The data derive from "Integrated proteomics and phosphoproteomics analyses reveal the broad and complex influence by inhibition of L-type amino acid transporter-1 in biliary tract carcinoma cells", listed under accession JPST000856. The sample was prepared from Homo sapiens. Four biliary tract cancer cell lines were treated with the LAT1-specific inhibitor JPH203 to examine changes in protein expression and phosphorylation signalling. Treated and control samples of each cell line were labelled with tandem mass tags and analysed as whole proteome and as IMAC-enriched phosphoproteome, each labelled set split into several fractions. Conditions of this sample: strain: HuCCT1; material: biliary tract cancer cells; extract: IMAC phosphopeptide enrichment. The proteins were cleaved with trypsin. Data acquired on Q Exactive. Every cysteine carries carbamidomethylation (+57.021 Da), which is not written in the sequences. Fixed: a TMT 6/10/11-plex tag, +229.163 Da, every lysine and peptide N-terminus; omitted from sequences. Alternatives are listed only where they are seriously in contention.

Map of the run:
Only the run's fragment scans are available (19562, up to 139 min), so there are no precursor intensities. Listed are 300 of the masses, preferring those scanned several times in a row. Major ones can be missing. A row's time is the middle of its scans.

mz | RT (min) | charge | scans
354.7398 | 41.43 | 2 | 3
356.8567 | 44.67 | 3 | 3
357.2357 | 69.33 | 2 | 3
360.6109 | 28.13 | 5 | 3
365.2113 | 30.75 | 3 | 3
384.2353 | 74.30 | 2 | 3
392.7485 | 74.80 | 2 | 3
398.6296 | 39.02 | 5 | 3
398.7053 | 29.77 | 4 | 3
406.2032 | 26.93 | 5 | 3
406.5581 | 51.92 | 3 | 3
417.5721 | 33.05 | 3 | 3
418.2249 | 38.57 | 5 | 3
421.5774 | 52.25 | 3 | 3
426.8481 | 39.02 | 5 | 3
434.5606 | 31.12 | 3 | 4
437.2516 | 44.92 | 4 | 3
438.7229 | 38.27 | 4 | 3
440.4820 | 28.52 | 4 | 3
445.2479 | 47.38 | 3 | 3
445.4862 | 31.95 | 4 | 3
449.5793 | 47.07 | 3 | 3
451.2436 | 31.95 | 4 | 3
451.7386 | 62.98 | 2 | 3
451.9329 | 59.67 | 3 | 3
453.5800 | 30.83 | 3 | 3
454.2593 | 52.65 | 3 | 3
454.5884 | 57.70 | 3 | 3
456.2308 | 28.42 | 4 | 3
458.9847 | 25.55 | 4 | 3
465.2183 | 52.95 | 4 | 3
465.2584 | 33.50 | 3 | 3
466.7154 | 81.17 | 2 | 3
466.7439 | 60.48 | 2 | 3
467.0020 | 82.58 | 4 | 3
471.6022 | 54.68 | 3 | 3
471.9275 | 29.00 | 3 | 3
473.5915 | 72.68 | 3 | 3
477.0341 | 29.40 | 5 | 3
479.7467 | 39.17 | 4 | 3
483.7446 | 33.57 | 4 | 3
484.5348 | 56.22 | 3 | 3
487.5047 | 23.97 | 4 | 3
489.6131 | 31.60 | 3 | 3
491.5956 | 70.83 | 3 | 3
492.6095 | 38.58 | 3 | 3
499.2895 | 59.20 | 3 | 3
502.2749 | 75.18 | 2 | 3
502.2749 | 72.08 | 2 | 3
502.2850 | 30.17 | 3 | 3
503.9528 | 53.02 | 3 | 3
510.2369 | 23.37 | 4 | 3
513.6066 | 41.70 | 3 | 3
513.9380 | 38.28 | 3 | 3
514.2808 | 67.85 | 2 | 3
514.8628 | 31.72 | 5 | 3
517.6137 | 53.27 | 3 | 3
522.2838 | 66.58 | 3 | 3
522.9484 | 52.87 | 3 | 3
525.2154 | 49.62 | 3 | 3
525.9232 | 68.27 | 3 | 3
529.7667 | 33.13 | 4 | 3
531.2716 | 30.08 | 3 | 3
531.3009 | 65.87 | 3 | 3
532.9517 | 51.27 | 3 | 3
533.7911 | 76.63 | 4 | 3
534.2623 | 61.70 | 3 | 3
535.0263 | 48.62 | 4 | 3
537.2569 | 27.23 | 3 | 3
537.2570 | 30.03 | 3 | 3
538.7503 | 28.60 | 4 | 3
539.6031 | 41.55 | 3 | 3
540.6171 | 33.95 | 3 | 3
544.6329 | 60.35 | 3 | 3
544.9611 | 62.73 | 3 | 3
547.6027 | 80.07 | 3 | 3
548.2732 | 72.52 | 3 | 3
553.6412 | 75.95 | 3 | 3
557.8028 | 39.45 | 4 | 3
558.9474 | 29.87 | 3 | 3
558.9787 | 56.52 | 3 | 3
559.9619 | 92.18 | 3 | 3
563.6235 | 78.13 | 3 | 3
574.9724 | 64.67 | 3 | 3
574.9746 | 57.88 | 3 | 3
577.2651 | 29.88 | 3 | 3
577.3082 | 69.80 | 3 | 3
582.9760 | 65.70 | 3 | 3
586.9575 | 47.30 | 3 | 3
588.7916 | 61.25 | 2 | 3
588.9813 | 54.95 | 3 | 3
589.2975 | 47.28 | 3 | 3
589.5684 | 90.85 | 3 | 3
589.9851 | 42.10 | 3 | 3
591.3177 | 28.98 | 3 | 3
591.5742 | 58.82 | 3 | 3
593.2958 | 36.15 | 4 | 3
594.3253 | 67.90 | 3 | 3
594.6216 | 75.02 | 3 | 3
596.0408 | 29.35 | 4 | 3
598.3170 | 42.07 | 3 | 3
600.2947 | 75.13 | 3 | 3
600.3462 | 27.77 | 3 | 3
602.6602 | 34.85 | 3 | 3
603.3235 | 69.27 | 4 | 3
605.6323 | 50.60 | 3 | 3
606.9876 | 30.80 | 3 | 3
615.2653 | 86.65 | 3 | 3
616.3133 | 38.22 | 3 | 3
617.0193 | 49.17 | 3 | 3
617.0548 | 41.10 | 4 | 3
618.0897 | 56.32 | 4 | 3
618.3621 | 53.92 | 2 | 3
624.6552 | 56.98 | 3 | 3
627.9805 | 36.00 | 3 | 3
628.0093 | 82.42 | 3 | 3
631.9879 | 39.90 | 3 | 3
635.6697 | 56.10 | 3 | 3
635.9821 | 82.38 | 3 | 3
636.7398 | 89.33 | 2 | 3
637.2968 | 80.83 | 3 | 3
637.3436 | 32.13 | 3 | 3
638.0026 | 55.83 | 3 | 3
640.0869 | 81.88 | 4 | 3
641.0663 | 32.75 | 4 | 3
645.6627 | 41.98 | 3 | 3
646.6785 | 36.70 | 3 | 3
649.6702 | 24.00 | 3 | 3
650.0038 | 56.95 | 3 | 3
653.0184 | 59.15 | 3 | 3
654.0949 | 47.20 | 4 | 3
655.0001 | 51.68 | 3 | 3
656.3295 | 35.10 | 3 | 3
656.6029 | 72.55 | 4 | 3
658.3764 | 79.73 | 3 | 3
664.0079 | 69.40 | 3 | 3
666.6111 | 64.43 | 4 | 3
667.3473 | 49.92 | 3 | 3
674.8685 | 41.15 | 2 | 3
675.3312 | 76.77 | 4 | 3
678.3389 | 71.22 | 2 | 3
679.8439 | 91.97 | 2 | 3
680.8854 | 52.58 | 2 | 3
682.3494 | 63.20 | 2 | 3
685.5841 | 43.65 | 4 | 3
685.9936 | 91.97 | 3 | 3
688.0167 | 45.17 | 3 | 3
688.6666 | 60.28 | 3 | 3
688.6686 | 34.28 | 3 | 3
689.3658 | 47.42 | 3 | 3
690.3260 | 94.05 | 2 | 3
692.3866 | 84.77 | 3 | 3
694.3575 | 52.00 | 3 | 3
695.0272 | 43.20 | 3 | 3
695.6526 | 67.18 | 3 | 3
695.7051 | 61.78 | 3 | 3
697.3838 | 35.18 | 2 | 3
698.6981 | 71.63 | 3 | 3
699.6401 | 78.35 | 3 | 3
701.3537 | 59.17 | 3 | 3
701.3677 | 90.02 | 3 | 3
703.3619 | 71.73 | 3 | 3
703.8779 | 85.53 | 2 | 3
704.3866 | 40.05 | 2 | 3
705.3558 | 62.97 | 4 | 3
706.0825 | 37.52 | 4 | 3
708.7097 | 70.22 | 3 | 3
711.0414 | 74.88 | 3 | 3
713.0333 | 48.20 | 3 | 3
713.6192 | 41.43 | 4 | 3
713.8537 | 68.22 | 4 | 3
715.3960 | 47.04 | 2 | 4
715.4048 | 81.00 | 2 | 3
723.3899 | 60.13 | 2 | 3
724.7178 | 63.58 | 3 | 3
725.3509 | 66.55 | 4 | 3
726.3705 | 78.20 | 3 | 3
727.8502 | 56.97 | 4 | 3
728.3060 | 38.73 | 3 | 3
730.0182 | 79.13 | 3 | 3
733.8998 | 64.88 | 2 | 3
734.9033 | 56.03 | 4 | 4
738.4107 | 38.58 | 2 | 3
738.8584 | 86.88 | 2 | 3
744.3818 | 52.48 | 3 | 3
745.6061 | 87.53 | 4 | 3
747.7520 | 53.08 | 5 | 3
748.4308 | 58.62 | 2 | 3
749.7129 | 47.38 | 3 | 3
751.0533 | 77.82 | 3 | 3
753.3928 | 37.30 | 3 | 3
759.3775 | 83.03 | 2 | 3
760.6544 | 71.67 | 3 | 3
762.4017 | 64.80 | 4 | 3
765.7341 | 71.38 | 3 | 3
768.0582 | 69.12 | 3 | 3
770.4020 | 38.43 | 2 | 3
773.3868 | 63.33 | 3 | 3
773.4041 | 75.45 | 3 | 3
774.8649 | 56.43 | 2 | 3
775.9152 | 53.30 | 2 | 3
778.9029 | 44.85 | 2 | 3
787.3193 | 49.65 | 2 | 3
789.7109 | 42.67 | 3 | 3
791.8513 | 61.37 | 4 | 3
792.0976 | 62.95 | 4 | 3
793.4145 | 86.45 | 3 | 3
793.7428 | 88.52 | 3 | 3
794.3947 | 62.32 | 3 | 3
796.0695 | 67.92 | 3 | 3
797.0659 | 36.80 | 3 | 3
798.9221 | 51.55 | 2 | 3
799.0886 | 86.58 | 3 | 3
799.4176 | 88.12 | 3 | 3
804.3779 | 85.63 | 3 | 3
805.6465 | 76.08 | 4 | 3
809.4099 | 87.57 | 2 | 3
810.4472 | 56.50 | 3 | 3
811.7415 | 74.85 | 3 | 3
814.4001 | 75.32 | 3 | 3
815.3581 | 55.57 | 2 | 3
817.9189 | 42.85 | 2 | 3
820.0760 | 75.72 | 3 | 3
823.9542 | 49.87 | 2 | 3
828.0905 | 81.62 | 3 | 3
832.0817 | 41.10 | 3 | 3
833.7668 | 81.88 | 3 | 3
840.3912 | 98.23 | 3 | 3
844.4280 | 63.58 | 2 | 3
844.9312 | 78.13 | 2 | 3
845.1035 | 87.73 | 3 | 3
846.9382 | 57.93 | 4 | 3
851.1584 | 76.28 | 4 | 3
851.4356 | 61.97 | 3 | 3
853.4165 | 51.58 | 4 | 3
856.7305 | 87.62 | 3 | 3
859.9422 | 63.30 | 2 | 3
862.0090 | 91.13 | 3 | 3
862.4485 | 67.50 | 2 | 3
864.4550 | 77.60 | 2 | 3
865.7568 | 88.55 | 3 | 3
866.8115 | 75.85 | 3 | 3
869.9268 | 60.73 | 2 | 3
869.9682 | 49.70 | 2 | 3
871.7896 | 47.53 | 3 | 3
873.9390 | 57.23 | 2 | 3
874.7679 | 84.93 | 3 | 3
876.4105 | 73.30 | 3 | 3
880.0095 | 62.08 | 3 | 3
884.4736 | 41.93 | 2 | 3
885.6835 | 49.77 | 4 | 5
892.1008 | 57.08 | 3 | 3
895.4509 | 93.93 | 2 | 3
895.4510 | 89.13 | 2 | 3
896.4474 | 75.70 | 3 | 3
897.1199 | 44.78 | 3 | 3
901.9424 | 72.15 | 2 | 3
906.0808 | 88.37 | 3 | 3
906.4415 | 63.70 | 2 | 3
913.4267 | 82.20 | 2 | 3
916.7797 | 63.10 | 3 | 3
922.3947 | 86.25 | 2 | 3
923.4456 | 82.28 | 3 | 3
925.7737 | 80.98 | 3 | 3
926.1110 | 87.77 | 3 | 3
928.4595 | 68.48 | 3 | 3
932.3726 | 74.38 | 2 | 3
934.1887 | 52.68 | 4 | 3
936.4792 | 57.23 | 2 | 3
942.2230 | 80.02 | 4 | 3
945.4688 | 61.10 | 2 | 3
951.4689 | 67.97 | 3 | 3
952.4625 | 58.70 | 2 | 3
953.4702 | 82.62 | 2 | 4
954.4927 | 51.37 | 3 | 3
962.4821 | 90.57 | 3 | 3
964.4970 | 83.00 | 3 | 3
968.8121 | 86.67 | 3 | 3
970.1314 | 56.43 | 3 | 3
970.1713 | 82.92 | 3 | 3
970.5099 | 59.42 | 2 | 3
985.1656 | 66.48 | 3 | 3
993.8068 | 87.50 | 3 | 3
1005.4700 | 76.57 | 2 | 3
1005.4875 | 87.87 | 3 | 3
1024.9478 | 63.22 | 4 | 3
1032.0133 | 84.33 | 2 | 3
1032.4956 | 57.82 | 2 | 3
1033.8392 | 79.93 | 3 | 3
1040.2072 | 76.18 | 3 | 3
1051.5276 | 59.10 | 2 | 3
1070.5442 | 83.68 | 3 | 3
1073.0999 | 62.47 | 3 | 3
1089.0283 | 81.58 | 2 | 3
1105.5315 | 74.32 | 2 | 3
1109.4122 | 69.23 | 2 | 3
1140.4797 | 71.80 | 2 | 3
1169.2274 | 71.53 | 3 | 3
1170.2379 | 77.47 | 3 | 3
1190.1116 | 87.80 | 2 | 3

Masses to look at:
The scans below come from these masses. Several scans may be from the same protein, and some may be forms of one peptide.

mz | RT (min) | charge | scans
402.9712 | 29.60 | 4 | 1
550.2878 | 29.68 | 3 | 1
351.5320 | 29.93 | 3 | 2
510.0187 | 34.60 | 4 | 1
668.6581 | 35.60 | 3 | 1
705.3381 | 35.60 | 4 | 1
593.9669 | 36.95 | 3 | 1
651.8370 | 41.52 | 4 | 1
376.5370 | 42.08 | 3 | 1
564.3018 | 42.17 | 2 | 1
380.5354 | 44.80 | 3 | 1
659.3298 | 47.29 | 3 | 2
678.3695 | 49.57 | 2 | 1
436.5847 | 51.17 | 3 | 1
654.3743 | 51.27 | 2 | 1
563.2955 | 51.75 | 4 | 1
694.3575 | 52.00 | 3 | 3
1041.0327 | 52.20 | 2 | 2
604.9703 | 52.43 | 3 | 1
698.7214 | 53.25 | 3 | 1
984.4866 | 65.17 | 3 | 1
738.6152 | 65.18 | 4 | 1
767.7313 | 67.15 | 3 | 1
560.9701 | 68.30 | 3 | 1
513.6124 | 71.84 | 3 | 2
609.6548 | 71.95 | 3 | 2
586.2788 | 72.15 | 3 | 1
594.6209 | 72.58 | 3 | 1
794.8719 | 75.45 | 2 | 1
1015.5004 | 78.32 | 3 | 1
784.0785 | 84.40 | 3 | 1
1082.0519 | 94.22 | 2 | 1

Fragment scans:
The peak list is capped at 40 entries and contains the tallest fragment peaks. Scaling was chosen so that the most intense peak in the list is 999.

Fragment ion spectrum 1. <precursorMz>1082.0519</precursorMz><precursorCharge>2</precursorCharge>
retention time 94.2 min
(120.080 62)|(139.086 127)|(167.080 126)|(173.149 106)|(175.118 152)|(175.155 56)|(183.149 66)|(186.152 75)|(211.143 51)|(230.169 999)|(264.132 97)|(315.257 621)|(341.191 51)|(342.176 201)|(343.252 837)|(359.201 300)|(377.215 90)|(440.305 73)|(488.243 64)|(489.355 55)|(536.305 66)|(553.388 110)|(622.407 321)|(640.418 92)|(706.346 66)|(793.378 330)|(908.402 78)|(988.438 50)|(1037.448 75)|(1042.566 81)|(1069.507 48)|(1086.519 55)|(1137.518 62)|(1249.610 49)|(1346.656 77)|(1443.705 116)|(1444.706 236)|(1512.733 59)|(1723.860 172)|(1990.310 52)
Candidates, best first: {"LPLS(+79.97)PPLVEDSAFEPSR": "99%"}
Source protein: Molybdopterin synthase catalytic subunit (MOCS2, O96007)
Identified fragments:
120.080 → imm F
175.118 → y1
183.149 → int(PL-CO)
211.143 → int(PL)
230.169 → intact tag
315.257 → a1
341.191 → y3-H2O
342.176 → y3-NH3
343.252 → b1
359.201 → y3
440.305 → b2
488.243 → y4
536.305 → int(PPLVE)
553.388 → b3
622.407 → b4-H3PO4
706.346 → y6
793.378 → y7
908.402 → y8
1037.448 → y9
1346.656 → y12
1443.705 → y13
1512.733 → y14-H3PO4

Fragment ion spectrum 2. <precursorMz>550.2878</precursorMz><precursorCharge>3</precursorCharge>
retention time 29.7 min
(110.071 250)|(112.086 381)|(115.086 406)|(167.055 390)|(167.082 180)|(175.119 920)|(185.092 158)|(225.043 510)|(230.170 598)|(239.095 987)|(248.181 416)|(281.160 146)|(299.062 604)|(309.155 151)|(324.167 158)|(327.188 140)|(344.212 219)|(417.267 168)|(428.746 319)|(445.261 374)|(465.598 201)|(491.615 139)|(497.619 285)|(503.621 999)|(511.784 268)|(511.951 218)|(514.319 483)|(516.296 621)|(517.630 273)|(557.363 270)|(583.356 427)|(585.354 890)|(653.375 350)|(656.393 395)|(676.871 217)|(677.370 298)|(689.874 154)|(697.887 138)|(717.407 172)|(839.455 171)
Candidates, best first: {"NTAPSRPS(+79.97)PTRR": "65%", "NTAPSRPSPT(+79.97)RR": "30%"}
Source protein: Nuclear receptor coactivator 5 (NCOA5, Q9HCD5)
Identified fragments under the best match:
112.086 → imm R-NH3
175.119 → y1
230.170 → intact tag
344.212 → b1
417.267 → a2
428.746 → b6++
445.261 → b2
511.784 → b8-H3PO4++
516.296 → b3
517.630 → p-H3PO4+++
839.455 → b6-NH3

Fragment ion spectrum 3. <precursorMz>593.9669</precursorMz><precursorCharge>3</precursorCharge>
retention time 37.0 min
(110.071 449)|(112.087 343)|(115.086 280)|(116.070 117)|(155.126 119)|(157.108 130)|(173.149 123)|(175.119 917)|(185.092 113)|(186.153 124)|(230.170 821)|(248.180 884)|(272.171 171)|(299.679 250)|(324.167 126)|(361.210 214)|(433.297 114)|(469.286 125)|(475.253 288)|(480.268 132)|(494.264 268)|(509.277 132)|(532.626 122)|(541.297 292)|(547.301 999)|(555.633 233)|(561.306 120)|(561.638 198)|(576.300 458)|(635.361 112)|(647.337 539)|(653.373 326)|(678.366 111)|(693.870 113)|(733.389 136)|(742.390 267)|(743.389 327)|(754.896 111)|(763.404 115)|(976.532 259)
Candidates, best first: {"MNTAPSRPSPT(+79.97)RR": "50%", "MNTAPSRPS(+79.97)PTRR": "40%", "MNTAPS(+79.97)RPSPTRR": "5%"}
Source protein: Nuclear receptor coactivator 5 (NCOA5, Q9HCD5)
Identified fragments under the best match:
112.087 → imm R-NH3
157.108 → y1-H2O
175.119 → y1
230.170 → intact tag
361.210 → b1
475.253 → b2
494.264 → b7++
561.306 → p-H3PO4+++
561.638 → p-H3PO4+++ isotope
576.300 → b3
647.337 → b4

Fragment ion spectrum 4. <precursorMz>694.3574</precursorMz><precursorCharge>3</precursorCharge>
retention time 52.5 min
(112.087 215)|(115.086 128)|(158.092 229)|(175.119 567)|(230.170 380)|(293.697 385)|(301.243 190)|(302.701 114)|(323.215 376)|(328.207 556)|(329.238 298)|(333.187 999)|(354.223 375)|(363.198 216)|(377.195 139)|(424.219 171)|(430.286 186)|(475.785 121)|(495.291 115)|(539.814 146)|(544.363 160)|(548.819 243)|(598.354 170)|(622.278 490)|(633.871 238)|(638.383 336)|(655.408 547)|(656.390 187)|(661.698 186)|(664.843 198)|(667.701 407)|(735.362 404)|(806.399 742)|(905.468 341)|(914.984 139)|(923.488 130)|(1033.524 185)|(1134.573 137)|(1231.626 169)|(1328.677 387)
Candidates, best first: {"VTRS(+79.97)PPTQVAISSDSAR": "99%"}
Source protein: Coiled-coil domain-containing protein 9B (CCDC9B, Q6ZUT6)
Identified fragments:
112.087 → imm R-NH3
158.092 → y1-NH3
175.119 → y1
230.170 → intact tag
293.697 → b3++
301.243 → a1
328.207 → b4-H3PO4++
329.238 → b1
333.187 → y3
377.195 → b4++
424.219 → int(PPTQ)
430.286 → b2
475.785 → b7-H3PO4++
539.814 → b8-H3PO4++
622.278 → y6
655.408 → b4-H3PO4
661.698 → p-H3PO4+++
664.843 → y13++
735.362 → y7
806.399 → y8
905.468 → y9
1033.524 → y10
1134.573 → y11
1231.626 → y12
1328.677 → y13

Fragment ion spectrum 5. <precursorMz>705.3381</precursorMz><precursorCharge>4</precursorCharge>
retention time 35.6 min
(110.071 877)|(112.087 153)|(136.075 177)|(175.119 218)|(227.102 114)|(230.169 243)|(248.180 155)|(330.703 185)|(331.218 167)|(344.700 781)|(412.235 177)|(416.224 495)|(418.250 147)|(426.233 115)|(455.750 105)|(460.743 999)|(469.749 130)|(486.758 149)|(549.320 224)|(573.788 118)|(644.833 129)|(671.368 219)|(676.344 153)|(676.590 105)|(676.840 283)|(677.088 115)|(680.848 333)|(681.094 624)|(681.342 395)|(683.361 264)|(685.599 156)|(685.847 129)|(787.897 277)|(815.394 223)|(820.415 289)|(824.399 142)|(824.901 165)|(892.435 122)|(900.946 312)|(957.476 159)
Candidates, best first: {"TSNRYS(+79.97)PESQAQSVHHQRPGSR": "99%"}
Source protein: Nuclear receptor corepressor 1 (NCOR1, O75376)
Identified fragments:
110.071 → imm H
112.087 → imm R-NH3
136.075 → imm Y
175.119 → y1
227.102 → int(PE)
230.169 → intact tag
331.218 → b1
344.700 → b4++
416.224 → y4
418.250 → b2
426.233 → b5++
460.743 → b6-H3PO4++
573.788 → b8-H3PO4++
644.833 → y11++
671.368 → b4-NH3
680.848 → p-H3PO4++++
681.094 → p-H3PO4++++ isotope
681.342 → b10-H3PO4++
683.361 → y6-NH3
787.897 → y14++
820.415 → y7-NH3
824.399 → b13-H3PO4++
824.901 → b13-H3PO4++ isotope
892.435 → y16-NH3++
900.946 → y16++
957.476 → y8-NH3

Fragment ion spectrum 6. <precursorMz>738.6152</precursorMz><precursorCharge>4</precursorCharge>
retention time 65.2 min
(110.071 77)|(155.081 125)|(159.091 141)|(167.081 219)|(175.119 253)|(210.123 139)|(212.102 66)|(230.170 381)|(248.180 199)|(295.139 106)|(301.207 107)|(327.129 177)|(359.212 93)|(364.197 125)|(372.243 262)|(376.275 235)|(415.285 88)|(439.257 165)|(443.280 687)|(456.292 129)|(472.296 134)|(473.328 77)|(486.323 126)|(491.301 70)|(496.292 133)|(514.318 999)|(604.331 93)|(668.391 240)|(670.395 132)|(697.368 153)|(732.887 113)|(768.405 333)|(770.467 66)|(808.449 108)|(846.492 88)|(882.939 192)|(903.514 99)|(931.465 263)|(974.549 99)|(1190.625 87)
Candidates, best first: {"AAAAPGAS(+79.97)PSPGGDAAWSEAGPGPRPLAR": "70%", "AAAAPGASPS(+79.97)PGGDAAWSEAGPGPRPLAR": "25%"}
Source protein: DNA mismatch repair protein Msh6 (MSH6, P52701)
Identified fragments under the best match:
155.081 → int(PG)
159.091 → imm W
175.119 → y1
212.102 → int(PGG)
230.170 → intact tag
301.207 → b1
327.129 → int(PGGD)
372.243 → b2
415.285 → a3
443.280 → b3
456.292 → y4
486.323 → a4
496.292 → y10++
514.318 → b4
604.331 → y12++
668.391 → b6
697.368 → y13++
732.887 → y14++
768.405 → y15++
808.449 → b8-H3PO4
846.492 → y8-NH3
882.939 → y18++
903.514 → y9-NH3
931.465 → y19++
974.549 → y10-NH3
1190.625 → y12-NH3

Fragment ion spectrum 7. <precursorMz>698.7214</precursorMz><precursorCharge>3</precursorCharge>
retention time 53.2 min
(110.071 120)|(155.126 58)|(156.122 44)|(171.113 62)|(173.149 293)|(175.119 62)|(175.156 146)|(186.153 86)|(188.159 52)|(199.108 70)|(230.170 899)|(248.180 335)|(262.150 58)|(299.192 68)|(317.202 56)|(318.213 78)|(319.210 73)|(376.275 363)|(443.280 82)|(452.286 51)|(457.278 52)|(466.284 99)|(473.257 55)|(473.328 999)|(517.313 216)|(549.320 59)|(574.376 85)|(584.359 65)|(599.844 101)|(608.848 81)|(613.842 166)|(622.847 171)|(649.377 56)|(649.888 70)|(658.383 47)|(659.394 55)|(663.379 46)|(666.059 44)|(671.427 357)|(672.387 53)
Candidates, best first: {"SQKEPS(+79.97)EVPTPK": "90%", "S(+79.97)QKEPSEVPTPK": "10%"}
Source protein: High mobility group protein HMG-I/HMG-Y (HMGA1, P17096)
Identified fragments under the best match:
230.170 → intact tag
317.202 → b1
376.275 → y1
457.278 → b4-H2O++
466.284 → b4++
473.328 → y2
549.320 → b6-H3PO4++
574.376 → y3
584.359 → int(KEP)
613.842 → b7-H3PO4++
663.379 → b8-H3PO4++
666.059 → p-H3PO4+++
671.427 → y4

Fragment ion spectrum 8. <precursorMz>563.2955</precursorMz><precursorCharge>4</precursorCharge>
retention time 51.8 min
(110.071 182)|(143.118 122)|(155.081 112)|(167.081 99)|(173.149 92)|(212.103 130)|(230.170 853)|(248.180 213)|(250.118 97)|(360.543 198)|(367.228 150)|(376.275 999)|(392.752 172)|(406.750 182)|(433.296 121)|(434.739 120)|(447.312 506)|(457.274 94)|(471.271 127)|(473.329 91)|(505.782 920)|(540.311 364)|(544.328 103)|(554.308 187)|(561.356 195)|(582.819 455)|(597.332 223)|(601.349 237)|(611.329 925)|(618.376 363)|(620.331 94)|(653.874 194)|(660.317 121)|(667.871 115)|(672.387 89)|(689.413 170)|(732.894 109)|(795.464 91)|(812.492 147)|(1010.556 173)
Candidates, best first: {"RAAVGQES(+79.97)PGGLEAGNAK": "99%"}
Source protein: Sister chromatid cohesion protein PDS5 homolog A (PDS5A, Q29RF7)
Identified fragments:
155.081 → int(PG)
212.103 → int(PGG)
230.170 → intact tag
376.275 → y1
406.750 → b6++
447.312 → y2
471.271 → b7++
505.782 → b8-H3PO4++
544.328 → y3-NH3
554.308 → b9-H3PO4++
561.356 → y3
582.819 → b10-H3PO4++
601.349 → y4-NH3
611.329 → b11-H3PO4++
618.376 → y4
660.317 → b11++
667.871 → b12-H3PO4++
672.387 → y5-NH3
689.413 → y5
795.464 → b6-NH3
812.492 → b6
1010.556 → b8-H3PO4

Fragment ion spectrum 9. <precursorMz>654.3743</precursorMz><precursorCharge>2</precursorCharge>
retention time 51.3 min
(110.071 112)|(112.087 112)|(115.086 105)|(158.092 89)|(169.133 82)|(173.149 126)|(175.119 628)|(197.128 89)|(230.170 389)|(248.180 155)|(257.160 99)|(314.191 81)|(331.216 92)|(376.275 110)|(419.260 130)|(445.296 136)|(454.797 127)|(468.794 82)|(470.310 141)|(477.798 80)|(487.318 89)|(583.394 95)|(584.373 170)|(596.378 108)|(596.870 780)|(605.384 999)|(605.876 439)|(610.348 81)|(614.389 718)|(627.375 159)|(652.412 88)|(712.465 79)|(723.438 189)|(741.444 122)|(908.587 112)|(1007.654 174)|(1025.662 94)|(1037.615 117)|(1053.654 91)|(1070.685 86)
Candidates, best first: {"TRAS(+79.97)LPVVR": "99%"}
Source protein: Sickle tail protein homolog (KIAA1217, Q5T5P2)
Identified fragments:
112.087 → imm R-NH3
158.092 → y1-NH3
175.119 → y1
230.170 → intact tag
257.160 → y2-NH3
314.191 → b4-H3PO4++
331.216 → b1
419.260 → b6-H3PO4++
468.794 → b7-H3PO4++
470.310 → y4
487.318 → b2
583.394 → y5
605.384 → p-H3PO4++
627.375 → b4-H3PO4
652.412 → y6-H3PO4

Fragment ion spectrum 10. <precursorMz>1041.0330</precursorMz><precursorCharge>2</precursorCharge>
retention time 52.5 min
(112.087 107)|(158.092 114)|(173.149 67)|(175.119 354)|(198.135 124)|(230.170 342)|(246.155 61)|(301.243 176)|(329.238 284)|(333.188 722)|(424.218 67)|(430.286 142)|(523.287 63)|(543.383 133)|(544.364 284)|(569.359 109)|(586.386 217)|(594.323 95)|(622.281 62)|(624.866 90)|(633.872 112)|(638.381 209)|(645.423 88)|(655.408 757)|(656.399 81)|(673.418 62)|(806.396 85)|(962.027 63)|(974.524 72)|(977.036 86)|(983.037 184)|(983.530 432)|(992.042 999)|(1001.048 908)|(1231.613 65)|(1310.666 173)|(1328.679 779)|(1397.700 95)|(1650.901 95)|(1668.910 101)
Same neutral mass as scan 4, at another charge and at about the same time. The peaks in common include that scan's b1, b2, y1, y3, y6, y8 and y13.
Candidates, best first: {"VTRS(+79.97)PPTQVAISSDSAR": "85%", "VTRSPPT(+79.97)QVAISSDSAR": "10%"}
Source protein: Coiled-coil domain-containing protein 9B (CCDC9B, Q6ZUT6)
Identified fragments under the best match:
112.087 → imm R-NH3
158.092 → y1-NH3
175.119 → y1
230.170 → intact tag
246.155 → y2
301.243 → a1
329.238 → b1
333.188 → y3
424.218 → int(PPTQ)
430.286 → b2
523.287 → int(PPTQV)
569.359 → b3-NH3
586.386 → b3
594.323 → int(PPTQVA)
622.281 → y6
624.866 → b10-H3PO4++
655.408 → b4-H3PO4
806.396 → y8
992.042 → p-H3PO4++
1310.666 → y13-H2O
1328.679 → y13
1397.700 → y14-H3PO4
1650.901 → b14-H3PO4

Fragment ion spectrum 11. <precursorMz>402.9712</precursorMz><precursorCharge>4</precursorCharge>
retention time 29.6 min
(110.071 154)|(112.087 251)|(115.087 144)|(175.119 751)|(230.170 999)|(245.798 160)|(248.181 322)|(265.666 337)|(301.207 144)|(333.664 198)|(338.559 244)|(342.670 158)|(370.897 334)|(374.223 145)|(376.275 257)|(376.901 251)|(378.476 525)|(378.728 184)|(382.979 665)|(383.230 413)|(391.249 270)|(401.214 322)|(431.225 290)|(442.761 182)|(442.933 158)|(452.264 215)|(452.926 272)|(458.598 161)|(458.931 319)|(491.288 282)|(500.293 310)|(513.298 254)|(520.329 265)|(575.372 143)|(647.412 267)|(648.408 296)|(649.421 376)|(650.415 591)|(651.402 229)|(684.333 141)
Candidates, best first: {"GSRPGKS(+79.97)PER": "95%"}
Source protein: Nuclear receptor corepressor 1 (NCOR1, O75376)
Identified fragments:
112.087 → imm R-NH3
175.119 → y1
230.170 → intact tag
265.666 → b3++
374.223 → b2
378.476 → p-H3PO4++++
378.728 → p-H3PO4++++ isotope
401.214 → y3
442.761 → y6-H3PO4++
491.288 → y7-H3PO4++
513.298 → b3-NH3

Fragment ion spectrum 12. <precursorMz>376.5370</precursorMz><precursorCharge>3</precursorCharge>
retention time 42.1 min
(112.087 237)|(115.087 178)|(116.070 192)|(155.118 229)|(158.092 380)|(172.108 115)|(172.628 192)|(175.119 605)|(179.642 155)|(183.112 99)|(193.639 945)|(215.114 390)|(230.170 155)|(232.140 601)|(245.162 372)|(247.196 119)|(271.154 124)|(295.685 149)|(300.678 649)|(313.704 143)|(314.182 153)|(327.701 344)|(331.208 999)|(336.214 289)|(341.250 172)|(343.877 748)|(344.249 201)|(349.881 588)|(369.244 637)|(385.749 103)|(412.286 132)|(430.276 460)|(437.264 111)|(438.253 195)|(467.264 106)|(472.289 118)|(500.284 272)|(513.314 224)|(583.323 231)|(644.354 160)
Candidates, best first: {"RMT(+79.97)VVGR": "99%"}
Source protein: FAS-associated factor 2 (FAF2, Q96CS3)
Identified fragments:
112.087 → imm R-NH3
158.092 → y1-NH3
175.119 → y1
193.639 → b1++
215.114 → y2-NH3
230.170 → intact tag
232.140 → y2
300.678 → b3-H3PO4++
314.182 → y3-NH3
331.208 → y3
343.877 → p-H3PO4+++
430.276 → y4
500.284 → b2-NH3
513.314 → y5-H3PO4
644.354 → y6-H3PO4

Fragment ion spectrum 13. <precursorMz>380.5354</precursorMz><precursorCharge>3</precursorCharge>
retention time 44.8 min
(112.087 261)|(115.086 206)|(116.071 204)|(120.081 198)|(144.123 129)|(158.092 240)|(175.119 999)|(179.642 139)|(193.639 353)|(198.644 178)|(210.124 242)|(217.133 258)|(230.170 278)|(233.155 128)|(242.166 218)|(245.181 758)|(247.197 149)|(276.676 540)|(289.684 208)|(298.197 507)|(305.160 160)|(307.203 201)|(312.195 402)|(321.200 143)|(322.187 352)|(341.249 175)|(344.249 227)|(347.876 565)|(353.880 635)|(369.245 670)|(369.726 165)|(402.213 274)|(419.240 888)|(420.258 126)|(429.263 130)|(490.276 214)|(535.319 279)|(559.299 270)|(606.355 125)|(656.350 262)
Candidates, best first: {"RPS(+79.97)APFR": "99%"}
Source protein: G-protein coupled receptor family C group 5 member B (GPRC5B, Q9NZH0)
Identified fragments:
112.087 → imm R-NH3
120.081 → imm F
158.092 → y1-NH3
175.119 → y1
193.639 → b1++
210.124 → y3++
230.170 → intact tag
242.166 → b2++
276.676 → b3-H3PO4++
305.160 → y2-NH3
312.195 → b4-H3PO4++
322.187 → y2
347.876 → p-H3PO4+++
402.213 → y3-NH3
419.240 → y3
490.276 → y4
559.299 → y5-H3PO4
656.350 → y6-H3PO4

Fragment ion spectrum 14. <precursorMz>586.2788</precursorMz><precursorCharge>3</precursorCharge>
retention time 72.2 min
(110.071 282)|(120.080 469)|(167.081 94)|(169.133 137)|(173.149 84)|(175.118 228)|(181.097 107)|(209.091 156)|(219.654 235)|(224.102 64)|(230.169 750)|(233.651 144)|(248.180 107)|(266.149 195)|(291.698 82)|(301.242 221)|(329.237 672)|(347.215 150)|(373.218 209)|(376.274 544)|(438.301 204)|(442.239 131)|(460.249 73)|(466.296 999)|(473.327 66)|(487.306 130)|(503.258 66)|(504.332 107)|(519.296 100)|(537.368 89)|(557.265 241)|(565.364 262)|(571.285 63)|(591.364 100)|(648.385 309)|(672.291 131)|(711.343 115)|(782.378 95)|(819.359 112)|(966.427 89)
Candidates, best first: {"VHVQFFDDS(+79.97)PTR": "98%"}
Source protein: DNA mismatch repair protein Msh6 (MSH6, P52701)
Identified fragments:
110.071 → imm H
120.080 → imm F
175.118 → y1
230.169 → intact tag
233.651 → b2++
301.242 → a1
329.237 → b1
347.215 → b4++
373.218 → y3
438.301 → a2
442.239 → y4-H3PO4
466.296 → b2
537.368 → a3
557.265 → y5-H3PO4
565.364 → b3
672.291 → y6-H3PO4
819.359 → y7-H3PO4
966.427 → y8-H3PO4

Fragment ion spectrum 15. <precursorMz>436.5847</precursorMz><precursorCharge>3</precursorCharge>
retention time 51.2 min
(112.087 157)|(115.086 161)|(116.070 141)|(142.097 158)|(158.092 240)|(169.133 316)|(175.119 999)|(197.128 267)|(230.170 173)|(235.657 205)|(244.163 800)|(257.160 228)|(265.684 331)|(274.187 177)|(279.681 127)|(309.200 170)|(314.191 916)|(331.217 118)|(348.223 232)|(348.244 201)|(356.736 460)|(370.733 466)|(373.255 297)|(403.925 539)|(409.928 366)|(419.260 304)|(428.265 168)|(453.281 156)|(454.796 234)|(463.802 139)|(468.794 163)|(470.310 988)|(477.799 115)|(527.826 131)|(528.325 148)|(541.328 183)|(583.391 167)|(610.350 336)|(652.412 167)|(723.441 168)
Same neutral mass as scan 9, at another charge and at about the same time. Shared peaks include scan 9's b1, y1, y4 and y5.
Candidates, best first: {"TRAS(+79.97)LPVVR": "99%"}
Source protein: Sickle tail protein homolog (KIAA1217, Q5T5P2)
Identified fragments:
112.087 → imm R-NH3
158.092 → y1-NH3
169.133 → int(PV-CO)
175.119 → y1
197.128 → int(PV)
230.170 → intact tag
235.657 → y4++
244.163 → b2++
257.160 → y2-NH3
274.187 → y2
279.681 → b3++
314.191 → b4-H3PO4++
331.217 → b1
370.733 → b5-H3PO4++
373.255 → y3
403.925 → p-H3PO4+++
419.260 → b6-H3PO4++
453.281 → y4-NH3
468.794 → b7-H3PO4++
470.310 → y4
541.328 → b3-NH3
583.391 → y5
652.412 → y6-H3PO4

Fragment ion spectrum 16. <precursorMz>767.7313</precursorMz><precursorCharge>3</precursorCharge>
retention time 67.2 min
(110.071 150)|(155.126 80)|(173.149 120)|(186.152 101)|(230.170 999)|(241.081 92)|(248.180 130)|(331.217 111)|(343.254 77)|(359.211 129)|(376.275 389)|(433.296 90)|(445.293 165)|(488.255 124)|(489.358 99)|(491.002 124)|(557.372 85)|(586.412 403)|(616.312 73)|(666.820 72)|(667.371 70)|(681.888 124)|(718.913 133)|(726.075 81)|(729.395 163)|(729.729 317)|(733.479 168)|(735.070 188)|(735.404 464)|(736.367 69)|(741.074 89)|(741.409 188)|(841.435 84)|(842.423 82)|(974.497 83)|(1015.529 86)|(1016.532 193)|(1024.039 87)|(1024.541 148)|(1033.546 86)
Candidates, best first: {"EEQRS(+79.97)PFNDRFPLK": "99%"}
Source protein: Pre-mRNA cleavage complex 2 protein Pcf11 (PCF11, O94913)
Identified fragments:
230.170 → intact tag
331.217 → a1
359.211 → b1
376.275 → y1
445.293 → y5++
488.255 → b2
489.358 → y2
586.412 → y3
616.312 → b3
681.888 → y9++
733.479 → y4
735.070 → p-H3PO4+++
735.404 → p-H3PO4+++ isotope
841.435 → b5-H3PO4

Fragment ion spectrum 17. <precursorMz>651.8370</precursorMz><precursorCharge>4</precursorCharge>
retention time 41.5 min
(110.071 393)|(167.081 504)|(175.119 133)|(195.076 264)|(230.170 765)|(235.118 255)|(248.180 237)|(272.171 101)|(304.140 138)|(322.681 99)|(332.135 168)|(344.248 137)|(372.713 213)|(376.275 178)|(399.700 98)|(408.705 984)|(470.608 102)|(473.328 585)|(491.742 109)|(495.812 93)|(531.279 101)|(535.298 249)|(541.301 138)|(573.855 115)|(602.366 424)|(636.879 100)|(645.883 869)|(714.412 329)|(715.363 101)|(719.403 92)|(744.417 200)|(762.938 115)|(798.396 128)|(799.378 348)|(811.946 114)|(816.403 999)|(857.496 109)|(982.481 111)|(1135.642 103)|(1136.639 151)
Candidates, best first: {"REEGDPS(+79.97)PHSGGVCKPK": "99%"}
Source protein: Nuclear receptor corepressor 1 (NCOR1, O75376)
Identified fragments:
110.071 → imm H
230.170 → intact tag
235.118 → int(PH)
322.681 → b3++
376.275 → y1
399.700 → b5-H2O++
408.705 → b5++
473.328 → y2
491.742 → b7-H3PO4++
495.812 → y4++
573.855 → y6++
602.366 → y7++
636.879 → y8-H2O++
645.883 → y8++
714.412 → y9++
762.938 → y10++
798.396 → b5-H2O
799.378 → b5-NH3
816.403 → b5
982.481 → b7-H3PO4

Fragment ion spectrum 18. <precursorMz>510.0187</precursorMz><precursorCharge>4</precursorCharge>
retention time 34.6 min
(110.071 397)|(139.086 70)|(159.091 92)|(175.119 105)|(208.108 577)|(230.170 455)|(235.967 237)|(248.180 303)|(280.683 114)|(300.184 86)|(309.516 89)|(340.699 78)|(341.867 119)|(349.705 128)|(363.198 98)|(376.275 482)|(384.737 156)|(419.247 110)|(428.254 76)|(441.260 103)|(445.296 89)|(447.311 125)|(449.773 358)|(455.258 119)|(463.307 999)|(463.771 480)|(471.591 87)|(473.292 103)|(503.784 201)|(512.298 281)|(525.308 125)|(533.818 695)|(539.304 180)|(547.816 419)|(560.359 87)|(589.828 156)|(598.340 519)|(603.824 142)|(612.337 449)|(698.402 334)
Candidates, best first: {"RRPESAPAESS(+79.97)PSK": "85%", "RRPESAPAES(+79.97)SPSK": "10%"}
Source protein: Son of sevenless homolog 1 (SOS1, Q07889)
Identified fragments under the best match:
230.170 → intact tag
280.683 → y3++
309.516 → b6+++
341.867 → b7+++
376.275 → y1
384.737 → b4++
419.247 → b5-H2O++
428.254 → b5++
445.296 → y2-H2O
455.258 → b6-NH3++
463.307 → y2
463.771 → b6++
503.784 → b7-NH3++
512.298 → b7++
539.304 → b8-NH3++
547.816 → b8++
560.359 → y3
603.824 → b9-NH3++
612.337 → b9++

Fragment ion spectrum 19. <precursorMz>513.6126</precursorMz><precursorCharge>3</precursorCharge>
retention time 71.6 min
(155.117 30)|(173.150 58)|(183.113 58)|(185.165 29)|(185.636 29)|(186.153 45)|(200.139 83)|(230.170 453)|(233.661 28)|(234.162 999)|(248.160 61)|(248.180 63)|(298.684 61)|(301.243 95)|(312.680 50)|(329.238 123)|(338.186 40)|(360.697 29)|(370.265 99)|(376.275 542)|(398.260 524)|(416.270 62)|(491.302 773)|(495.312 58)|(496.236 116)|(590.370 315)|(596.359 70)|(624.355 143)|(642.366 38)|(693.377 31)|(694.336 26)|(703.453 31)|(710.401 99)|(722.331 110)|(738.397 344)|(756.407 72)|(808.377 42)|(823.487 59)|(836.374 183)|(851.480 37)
Candidates, best first: {"VS(+79.97)PENLVDK": "99%"}
Source protein: Nuclear receptor corepressor 1 (NCOR1, O75376)
Identified fragments:
230.170 → intact tag
301.243 → a1
329.238 → b1
376.275 → y1
398.260 → b2-H3PO4
491.302 → y2
495.312 → b3-H3PO4
496.236 → b2
590.370 → y3
624.355 → b4-H3PO4
694.336 → a4
703.453 → y4
722.331 → b4
738.397 → b5-H3PO4
808.377 → a5
836.374 → b5
851.480 → b6-H3PO4

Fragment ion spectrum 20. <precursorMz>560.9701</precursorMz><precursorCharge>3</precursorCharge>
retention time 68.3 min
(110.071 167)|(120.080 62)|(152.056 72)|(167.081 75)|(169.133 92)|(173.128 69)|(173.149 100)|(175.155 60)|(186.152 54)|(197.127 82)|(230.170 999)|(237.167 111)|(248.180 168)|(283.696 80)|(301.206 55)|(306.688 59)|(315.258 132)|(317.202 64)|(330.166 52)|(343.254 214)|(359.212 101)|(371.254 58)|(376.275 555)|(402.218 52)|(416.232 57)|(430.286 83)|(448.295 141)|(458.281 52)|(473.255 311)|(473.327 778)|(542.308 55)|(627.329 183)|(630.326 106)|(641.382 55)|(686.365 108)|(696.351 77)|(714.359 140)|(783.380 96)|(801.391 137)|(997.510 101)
Candidates, best first: {"EGGPGSSLT(+79.97)LPK": "95%"}
Source protein: Pleckstrin homology domain-containing family H member 1 (PLEKHH1, Q9ULM0)
Identified fragments:
230.170 → intact tag
237.167 → y2++
359.212 → b1
376.275 → y1
416.232 → b2
473.255 → b3
473.327 → y2
627.329 → b5
686.365 → a6
696.351 → b6-H2O
714.359 → b6
783.380 → b7-H2O
801.391 → b7
997.510 → b9-H3PO4

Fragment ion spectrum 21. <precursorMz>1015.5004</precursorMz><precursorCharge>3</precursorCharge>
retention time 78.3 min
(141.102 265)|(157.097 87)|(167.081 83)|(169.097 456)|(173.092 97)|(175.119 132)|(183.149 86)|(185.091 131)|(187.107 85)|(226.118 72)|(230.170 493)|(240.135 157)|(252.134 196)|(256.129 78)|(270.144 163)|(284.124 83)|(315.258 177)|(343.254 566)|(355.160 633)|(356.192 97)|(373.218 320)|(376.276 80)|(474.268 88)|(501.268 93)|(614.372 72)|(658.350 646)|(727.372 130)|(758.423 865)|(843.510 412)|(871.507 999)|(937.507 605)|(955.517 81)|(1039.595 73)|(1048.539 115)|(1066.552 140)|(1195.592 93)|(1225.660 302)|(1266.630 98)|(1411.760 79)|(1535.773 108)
Candidates, best first: {"LPSSSGLPAADVSPATAEEPLS(+79.97)PSTPTR": "90%"}
Source protein: Zinc finger ZZ-type and EF-hand domain-containing protein 1 (ZZEF1, O43149)
Identified fragments:
141.102 → int(PA-CO)
157.097 → int(PS-CO)
167.081 → int(PS-H2O)
169.097 → int(PA)
173.092 → int(AT)
175.119 → y1
185.091 → int(PS)
187.107 → int(VS)
230.170 → intact tag
240.135 → int(PAA)
252.134 → int(PAT-H2O)
256.129 → int(SPA)
270.144 → int(PAT)
315.258 → a1
343.254 → b1
355.160 → int(PAAD)
356.192 → y3-NH3
373.218 → y3
474.268 → y4
614.372 → b4
658.350 → y6
727.372 → y7-H3PO4
758.423 → b6
843.510 → a7
871.507 → b7
937.507 → y9-H3PO4
1039.595 → b9
1066.552 → y10-H3PO4
1195.592 → y11-H3PO4
1225.660 → b11
1266.630 → y12-H3PO4
1411.760 → b13
1535.773 → y15-H3PO4

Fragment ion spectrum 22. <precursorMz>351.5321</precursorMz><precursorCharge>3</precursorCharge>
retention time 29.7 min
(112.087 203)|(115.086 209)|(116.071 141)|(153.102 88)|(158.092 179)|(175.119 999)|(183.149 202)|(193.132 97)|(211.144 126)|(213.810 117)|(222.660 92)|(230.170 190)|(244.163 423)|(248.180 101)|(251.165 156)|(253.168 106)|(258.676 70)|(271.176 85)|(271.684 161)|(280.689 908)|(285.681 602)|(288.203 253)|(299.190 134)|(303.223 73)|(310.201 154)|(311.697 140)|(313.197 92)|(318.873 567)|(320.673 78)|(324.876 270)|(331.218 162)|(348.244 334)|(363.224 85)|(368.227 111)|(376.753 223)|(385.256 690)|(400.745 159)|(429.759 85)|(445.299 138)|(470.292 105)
Candidates, best first: no peptide assigned

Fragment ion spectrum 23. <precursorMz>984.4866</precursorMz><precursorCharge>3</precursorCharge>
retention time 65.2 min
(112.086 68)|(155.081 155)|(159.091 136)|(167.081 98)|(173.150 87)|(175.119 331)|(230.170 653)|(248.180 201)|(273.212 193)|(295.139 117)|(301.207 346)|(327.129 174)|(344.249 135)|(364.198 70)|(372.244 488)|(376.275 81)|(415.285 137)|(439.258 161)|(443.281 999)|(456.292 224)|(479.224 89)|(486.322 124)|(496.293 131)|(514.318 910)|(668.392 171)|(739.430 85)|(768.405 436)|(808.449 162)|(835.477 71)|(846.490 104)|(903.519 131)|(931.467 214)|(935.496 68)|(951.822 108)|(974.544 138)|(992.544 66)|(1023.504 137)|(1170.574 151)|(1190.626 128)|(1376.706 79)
Candidates, best first: {"AAAAPGAS(+79.97)PSPGGDAAWSEAGPGPRPLAR": "85%"}
Source protein: DNA mismatch repair protein Msh6 (MSH6, P52701)
Identified fragments:
112.086 → imm R-NH3
155.081 → int(PG)
159.091 → imm W
175.119 → y1
230.170 → intact tag
273.212 → a1
301.207 → b1
327.129 → int(PGGD)
344.249 → a2
372.244 → b2
415.285 → a3
443.281 → b3
456.292 → y4
486.322 → a4
496.293 → y10++
514.318 → b4
668.392 → b6
739.430 → b7
768.405 → y15++
808.449 → b8-H3PO4
846.490 → y8-NH3
903.519 → y9-NH3
931.467 → y19++
951.822 → p-H3PO4+++
974.544 → y10-NH3
1023.504 → y21++
1170.574 → y25-H3PO4++
1190.626 → y12-NH3
1376.706 → y13-NH3

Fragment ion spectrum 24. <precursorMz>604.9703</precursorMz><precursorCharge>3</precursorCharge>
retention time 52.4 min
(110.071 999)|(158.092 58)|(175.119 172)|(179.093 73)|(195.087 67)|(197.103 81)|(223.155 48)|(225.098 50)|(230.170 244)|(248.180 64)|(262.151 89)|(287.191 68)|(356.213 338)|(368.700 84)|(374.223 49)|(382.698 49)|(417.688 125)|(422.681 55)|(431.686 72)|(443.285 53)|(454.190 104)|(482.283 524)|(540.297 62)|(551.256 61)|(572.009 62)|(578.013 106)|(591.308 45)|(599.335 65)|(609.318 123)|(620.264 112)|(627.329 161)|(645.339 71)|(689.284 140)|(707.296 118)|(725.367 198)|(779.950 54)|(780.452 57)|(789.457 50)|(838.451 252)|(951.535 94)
Candidates, best first: {"GS(+79.97)PSSHLLGADHGLR": "95%"}
Source protein: Pre-mRNA-processing factor 40 homolog B (PRPF40B, Q6NWY9)
Identified fragments:
110.071 → imm H
158.092 → y1-NH3
175.119 → y1
195.087 → int(HG)
197.103 → int(SH-CO)
225.098 → int(SH)
230.170 → intact tag
287.191 → b1
356.213 → b2-H3PO4
382.698 → b6-H3PO4++
422.681 → b6-H2O++
431.686 → b6++
454.190 → b2
482.283 → y4
540.297 → b4-H3PO4
620.264 → b4-H2O
627.329 → b5-H3PO4
707.296 → b5-H2O
725.367 → y7
838.451 → y8
951.535 → y9

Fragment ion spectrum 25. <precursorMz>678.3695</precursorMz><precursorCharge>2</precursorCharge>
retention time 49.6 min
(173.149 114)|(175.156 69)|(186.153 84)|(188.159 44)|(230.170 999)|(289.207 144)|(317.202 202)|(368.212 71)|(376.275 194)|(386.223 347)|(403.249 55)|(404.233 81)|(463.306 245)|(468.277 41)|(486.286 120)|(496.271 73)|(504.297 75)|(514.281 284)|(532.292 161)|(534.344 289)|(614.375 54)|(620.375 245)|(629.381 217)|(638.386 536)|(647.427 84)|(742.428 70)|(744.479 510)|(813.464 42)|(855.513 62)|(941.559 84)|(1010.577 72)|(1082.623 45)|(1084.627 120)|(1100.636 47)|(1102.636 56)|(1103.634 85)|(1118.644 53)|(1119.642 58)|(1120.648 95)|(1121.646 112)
Candidates, best first: {"SS(+79.97)QPLASK": "98%"}
Source protein: High mobility group protein HMG-I/HMG-Y (HMGA1, P17096)
Identified fragments:
230.170 → intact tag
289.207 → a1
317.202 → b1
376.275 → y1
386.223 → b2-H3PO4
463.306 → y2
514.281 → b3-H3PO4
534.344 → y3
629.381 → p-H3PO4++
647.427 → y4
744.479 → y5
855.513 → y6-NH3
941.559 → y7-H3PO4

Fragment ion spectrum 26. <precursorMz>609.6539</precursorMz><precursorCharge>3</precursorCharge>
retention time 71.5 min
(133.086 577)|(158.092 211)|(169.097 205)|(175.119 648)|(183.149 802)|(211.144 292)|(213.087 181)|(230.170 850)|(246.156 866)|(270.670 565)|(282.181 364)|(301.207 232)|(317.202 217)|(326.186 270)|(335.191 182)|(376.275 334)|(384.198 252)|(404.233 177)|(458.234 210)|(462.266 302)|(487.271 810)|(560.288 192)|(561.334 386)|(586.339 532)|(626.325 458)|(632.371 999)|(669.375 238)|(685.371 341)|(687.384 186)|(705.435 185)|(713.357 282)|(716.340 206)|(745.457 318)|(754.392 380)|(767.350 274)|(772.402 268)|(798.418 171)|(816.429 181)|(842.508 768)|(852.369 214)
Candidates, best first: {"SST(+79.97)VTEAPIAVVTSR": "90%"}
Source protein: Serine/threonine-protein kinase Nek9 (NEK9, Q8TD19)
Identified fragments:
158.092 → y1-NH3
175.119 → y1
230.170 → intact tag
282.181 → int(API)
317.202 → b1
404.233 → b2
462.266 → y4
487.271 → b3-H3PO4
561.334 → y5
586.339 → b4-H3PO4
632.371 → y6
687.384 → b5-H3PO4
745.457 → y7
767.350 → b5-H2O
816.429 → b6-H3PO4
842.508 → y8

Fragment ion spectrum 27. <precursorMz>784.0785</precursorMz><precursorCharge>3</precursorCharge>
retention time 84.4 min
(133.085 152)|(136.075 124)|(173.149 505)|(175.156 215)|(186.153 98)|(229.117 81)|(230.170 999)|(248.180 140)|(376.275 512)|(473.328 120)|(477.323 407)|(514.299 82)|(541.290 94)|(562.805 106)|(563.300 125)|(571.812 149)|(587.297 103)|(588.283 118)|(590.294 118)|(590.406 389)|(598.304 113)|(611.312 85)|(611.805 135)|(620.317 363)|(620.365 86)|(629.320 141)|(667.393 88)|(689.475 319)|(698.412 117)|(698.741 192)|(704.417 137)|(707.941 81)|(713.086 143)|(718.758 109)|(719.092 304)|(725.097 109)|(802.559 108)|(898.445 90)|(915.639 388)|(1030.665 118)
Candidates, best first: {"S(+79.97)TS(+79.97)RDRLDDIIVLTK": "40%", "S(+79.97)T(+79.97)SRDRLDDIIVLTK": "35%", "ST(+79.97)S(+79.97)RDRLDDIIVLTK": "25%"}
Source protein: LysM and putative peptidoglycan-binding domain-containing protein 3 (LYSMD3, Q7Z3D4)
Identified fragments under the best match:
230.170 → intact tag
376.275 → y1
477.323 → y2
590.406 → y3
689.475 → y4
707.941 → y10++
802.559 → y5
915.639 → y6
1030.665 → y7

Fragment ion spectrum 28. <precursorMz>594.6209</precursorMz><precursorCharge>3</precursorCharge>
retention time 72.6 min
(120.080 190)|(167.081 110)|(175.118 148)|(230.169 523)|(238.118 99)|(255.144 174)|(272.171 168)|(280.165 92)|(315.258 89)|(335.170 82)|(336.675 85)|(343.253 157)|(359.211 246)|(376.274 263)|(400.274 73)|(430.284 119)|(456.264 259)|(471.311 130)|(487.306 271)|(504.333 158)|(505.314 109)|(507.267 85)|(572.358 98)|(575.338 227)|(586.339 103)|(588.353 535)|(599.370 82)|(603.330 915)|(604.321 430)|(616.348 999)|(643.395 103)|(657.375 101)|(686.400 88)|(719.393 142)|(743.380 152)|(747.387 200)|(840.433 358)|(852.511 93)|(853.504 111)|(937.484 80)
Candidates, best first: {"LSGEMPPAS(+79.97)PSFPR": "99%"}
Source protein: Lethal(3)malignant brain tumor-like protein 3 (L3MBTL3, Q96JM7)
Identified fragments:
120.080 → imm F
175.118 → y1
230.169 → intact tag
255.144 → y2-NH3
272.171 → y2
315.258 → a1
336.675 → y6-H3PO4++
343.253 → b1
430.284 → b2
487.306 → b3
588.353 → a4
616.348 → b4
719.393 → a5
743.380 → y7-H3PO4
747.387 → b5
840.433 → y8-H3PO4
937.484 → y9-H3PO4

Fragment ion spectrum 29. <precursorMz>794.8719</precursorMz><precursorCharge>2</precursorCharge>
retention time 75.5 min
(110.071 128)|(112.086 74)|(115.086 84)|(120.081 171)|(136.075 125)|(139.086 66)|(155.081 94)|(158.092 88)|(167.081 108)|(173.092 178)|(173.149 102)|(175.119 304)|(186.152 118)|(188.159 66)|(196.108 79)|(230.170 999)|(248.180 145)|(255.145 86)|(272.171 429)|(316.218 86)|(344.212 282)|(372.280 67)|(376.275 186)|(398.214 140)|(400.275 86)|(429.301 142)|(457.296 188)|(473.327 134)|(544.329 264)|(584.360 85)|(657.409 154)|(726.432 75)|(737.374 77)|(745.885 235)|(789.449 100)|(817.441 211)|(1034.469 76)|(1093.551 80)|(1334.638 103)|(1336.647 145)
Candidates, best first: {"NLSLCFEGS(+79.97)PR": "99%"}
Source protein: Calmin (CLMN, Q96JQ2)
Identified fragments:
112.086 → imm R-NH3
120.081 → imm F
158.092 → y1-NH3
175.119 → y1
230.170 → intact tag
255.145 → y2-NH3
272.171 → y2
316.218 → a1
344.212 → b1
398.214 → y4-H3PO4
429.301 → a2
457.296 → b2
544.329 → b3
657.409 → b4
745.885 → p-H3PO4++
789.449 → a5
817.441 → b5
1034.469 → y9-H3PO4
1093.551 → b7

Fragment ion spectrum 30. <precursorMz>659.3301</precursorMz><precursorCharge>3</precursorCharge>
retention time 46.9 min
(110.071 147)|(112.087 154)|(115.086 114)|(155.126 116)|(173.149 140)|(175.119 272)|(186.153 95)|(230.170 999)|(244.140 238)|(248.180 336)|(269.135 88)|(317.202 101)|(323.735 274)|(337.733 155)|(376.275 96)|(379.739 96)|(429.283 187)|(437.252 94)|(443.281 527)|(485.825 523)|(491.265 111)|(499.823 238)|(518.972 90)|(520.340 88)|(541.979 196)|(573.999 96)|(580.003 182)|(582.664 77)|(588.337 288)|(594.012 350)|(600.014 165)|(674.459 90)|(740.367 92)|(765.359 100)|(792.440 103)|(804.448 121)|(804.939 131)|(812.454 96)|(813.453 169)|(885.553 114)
Candidates, best first: {"SKPNLPS(+79.97)ESRS(+79.97)R": "45%", "SKPNLPSES(+79.97)RS(+79.97)R": "40%", "SKPNLPS(+79.97)ES(+79.97)RSR": "10%"}
Source protein: Serine/arginine-rich splicing factor 4 (SRSF4, Q08170)
Identified fragments under the best match:
112.087 → imm R-NH3
175.119 → y1
230.170 → intact tag
244.140 → y2-H3PO4
317.202 → b1
337.733 → b2++
443.281 → b4++
499.823 → b5++
674.459 → b2
885.553 → b4

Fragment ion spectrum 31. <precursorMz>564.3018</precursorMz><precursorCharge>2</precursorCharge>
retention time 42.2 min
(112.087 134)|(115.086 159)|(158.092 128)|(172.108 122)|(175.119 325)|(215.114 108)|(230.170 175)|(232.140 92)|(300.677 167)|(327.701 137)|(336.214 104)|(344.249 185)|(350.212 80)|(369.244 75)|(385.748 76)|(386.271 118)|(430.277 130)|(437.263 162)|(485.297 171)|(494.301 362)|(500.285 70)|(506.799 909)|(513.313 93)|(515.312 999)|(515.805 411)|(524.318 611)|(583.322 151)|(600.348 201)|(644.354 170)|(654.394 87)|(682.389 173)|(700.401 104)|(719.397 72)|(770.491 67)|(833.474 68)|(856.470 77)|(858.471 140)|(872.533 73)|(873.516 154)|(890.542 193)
The same neutral mass as scan 12, at another charge and at about the same time. Shared peaks include that scan's y1, y2 and y4.
Candidates, best first: {"RMT(+79.97)VVGR": "99%"}
Source protein: FAS-associated factor 2 (FAF2, Q96CS3)
Identified fragments:
112.087 → imm R-NH3
158.092 → y1-NH3
175.119 → y1
215.114 → y2-NH3
230.170 → intact tag
232.140 → y2
350.212 → b4-H3PO4++
386.271 → b1
430.277 → y4
500.285 → b2-NH3
513.313 → y5-H3PO4
515.312 → p-H3PO4++
600.348 → b3-H3PO4
644.354 → y6-H3PO4

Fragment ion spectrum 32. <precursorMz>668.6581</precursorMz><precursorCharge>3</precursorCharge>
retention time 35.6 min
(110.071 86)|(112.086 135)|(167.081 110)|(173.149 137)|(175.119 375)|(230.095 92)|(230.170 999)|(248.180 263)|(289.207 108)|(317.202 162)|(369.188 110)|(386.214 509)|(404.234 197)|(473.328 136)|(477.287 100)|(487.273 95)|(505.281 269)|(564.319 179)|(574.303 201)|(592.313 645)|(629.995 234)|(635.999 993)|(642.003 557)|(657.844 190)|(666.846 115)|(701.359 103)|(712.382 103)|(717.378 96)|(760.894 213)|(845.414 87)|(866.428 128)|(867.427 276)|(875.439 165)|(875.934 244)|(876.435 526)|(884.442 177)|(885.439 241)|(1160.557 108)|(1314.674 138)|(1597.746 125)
Candidates, best first: {"SSTSPCGTSKS(+79.97)PNR": "65%", "SSTSPCGTS(+79.97)KSPNR": "15%", "SSTSPCGT(+79.97)SKSPNR": "10%"}
Source protein: Nuclear receptor corepressor 1 (NCOR1, O75376)
Identified fragments under the best match:
112.086 → imm R-NH3
175.119 → y1
230.170 → intact tag
289.207 → a1
317.202 → b1
369.188 → y3-NH3
386.214 → y3
404.234 → b2
477.287 → a3
487.273 → b3-H2O
505.281 → b3
564.319 → a4
574.303 → b4-H2O
592.313 → b4
635.999 → p-H3PO4+++
657.844 → y10-H3PO4++
701.359 → y11-H3PO4++
717.378 → b10-H2O++
760.894 → b11-H3PO4++
1314.674 → y10-H3PO4

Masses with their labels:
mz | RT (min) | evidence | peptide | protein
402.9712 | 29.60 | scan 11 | GSRPGKS(+79.97)PER | NCOR1
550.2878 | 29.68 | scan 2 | NTAPSRPS(+79.97)PTRR (site uncertain) | NCOA5
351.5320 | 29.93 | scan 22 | no label | -
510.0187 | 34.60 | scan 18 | RRPESAPAESS(+79.97)PSK (site uncertain) | SOS1
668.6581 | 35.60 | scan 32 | SSTSPCGTSKS(+79.97)PNR (site uncertain) | NCOR1
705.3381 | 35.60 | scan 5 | TSNRYS(+79.97)PESQAQSVHHQRPGSR | NCOR1
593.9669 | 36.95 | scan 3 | MNTAPSRPSPT(+79.97)RR (site uncertain) | NCOA5
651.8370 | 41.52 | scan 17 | REEGDPS(+79.97)PHSGGVCKPK | NCOR1
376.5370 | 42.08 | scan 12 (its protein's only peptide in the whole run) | RMT(+79.97)VVGR | FAF2 (rests on one peptide)
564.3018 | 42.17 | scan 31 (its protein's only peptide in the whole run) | RMT(+79.97)VVGR | FAF2 (rests on one peptide)
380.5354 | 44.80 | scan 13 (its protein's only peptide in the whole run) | RPS(+79.97)APFR | GPRC5B (rests on one peptide)
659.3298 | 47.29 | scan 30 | SKPNLPS(+79.97)ESRS(+79.97)R (site uncertain) | SRSF4
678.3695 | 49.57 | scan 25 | SS(+79.97)QPLASK | HMGA1
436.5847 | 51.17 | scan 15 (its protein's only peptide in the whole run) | TRAS(+79.97)LPVVR | KIAA1217 (rests on one peptide)
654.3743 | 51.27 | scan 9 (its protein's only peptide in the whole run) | TRAS(+79.97)LPVVR | KIAA1217 (rests on one peptide)
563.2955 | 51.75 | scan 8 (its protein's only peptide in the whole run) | RAAVGQES(+79.97)PGGLEAGNAK | PDS5A (rests on one peptide)
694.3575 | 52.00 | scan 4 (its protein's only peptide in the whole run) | VTRS(+79.97)PPTQVAISSDSAR | CCDC9B (rests on one peptide)
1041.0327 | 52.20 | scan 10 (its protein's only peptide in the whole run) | VTRS(+79.97)PPTQVAISSDSAR (site uncertain) | CCDC9B (rests on one peptide)
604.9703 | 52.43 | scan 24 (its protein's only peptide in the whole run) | GS(+79.97)PSSHLLGADHGLR | PRPF40B (rests on one peptide)
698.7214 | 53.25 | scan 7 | SQKEPS(+79.97)EVPTPK (site uncertain) | HMGA1
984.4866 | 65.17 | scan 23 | AAAAPGAS(+79.97)PSPGGDAAWSEAGPGPRPLAR | MSH6
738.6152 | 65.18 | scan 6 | AAAAPGAS(+79.97)PSPGGDAAWSEAGPGPRPLAR (site uncertain) | MSH6
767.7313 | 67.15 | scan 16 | EEQRS(+79.97)PFNDRFPLK | PCF11
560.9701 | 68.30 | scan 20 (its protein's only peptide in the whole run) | EGGPGSSLT(+79.97)LPK | PLEKHH1 (rests on one peptide)
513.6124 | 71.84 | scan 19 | VS(+79.97)PENLVDK | NCOR1
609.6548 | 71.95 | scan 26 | SST(+79.97)VTEAPIAVVTSR | NEK9
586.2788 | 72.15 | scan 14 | VHVQFFDDS(+79.97)PTR | MSH6
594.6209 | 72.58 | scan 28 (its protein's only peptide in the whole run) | LSGEMPPAS(+79.97)PSFPR | L3MBTL3 (rests on one peptide)
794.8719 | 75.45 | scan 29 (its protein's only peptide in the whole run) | NLSLCFEGS(+79.97)PR | CLMN (rests on one peptide)
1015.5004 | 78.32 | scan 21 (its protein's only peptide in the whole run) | LPSSSGLPAADVSPATAEEPLS(+79.97)PSTPTR | ZZEF1 (rests on one peptide)
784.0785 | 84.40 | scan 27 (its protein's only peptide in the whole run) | S(+79.97)TS(+79.97)RDRLDDIIVLTK (site uncertain) | LYSMD3 (rests on one peptide)
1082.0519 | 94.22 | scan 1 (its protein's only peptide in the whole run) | LPLS(+79.97)PPLVEDSAFEPSR | MOCS2 (rests on one peptide)

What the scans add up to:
- Scans 2 and 3: 2 peptides of Nuclear receptor coactivator 5 (NCOA5, Q9HCD5). These scans cover residues 1-13 of its 579 residues.
- Scans 5, 11, 17, 19 and 32: 5 peptides of Nuclear receptor corepressor 1 (NCOR1, O75376). These scans cover residues 989-1002, 2097-2127, 2130-2139 and 2309-2325 of its 2440 residues.
- Scans 6, 14 and 23: 2 peptides of DNA mismatch repair protein Msh6 (MSH6, P52701). These scans cover residues 34-62 and 129-140 of its 1360 residues.
- Scans 7 and 25: 2 peptides of High mobility group protein HMG-I/HMG-Y (HMGA1, P17096). These scans cover residues 8-15 and 44-55 of its 107 residues.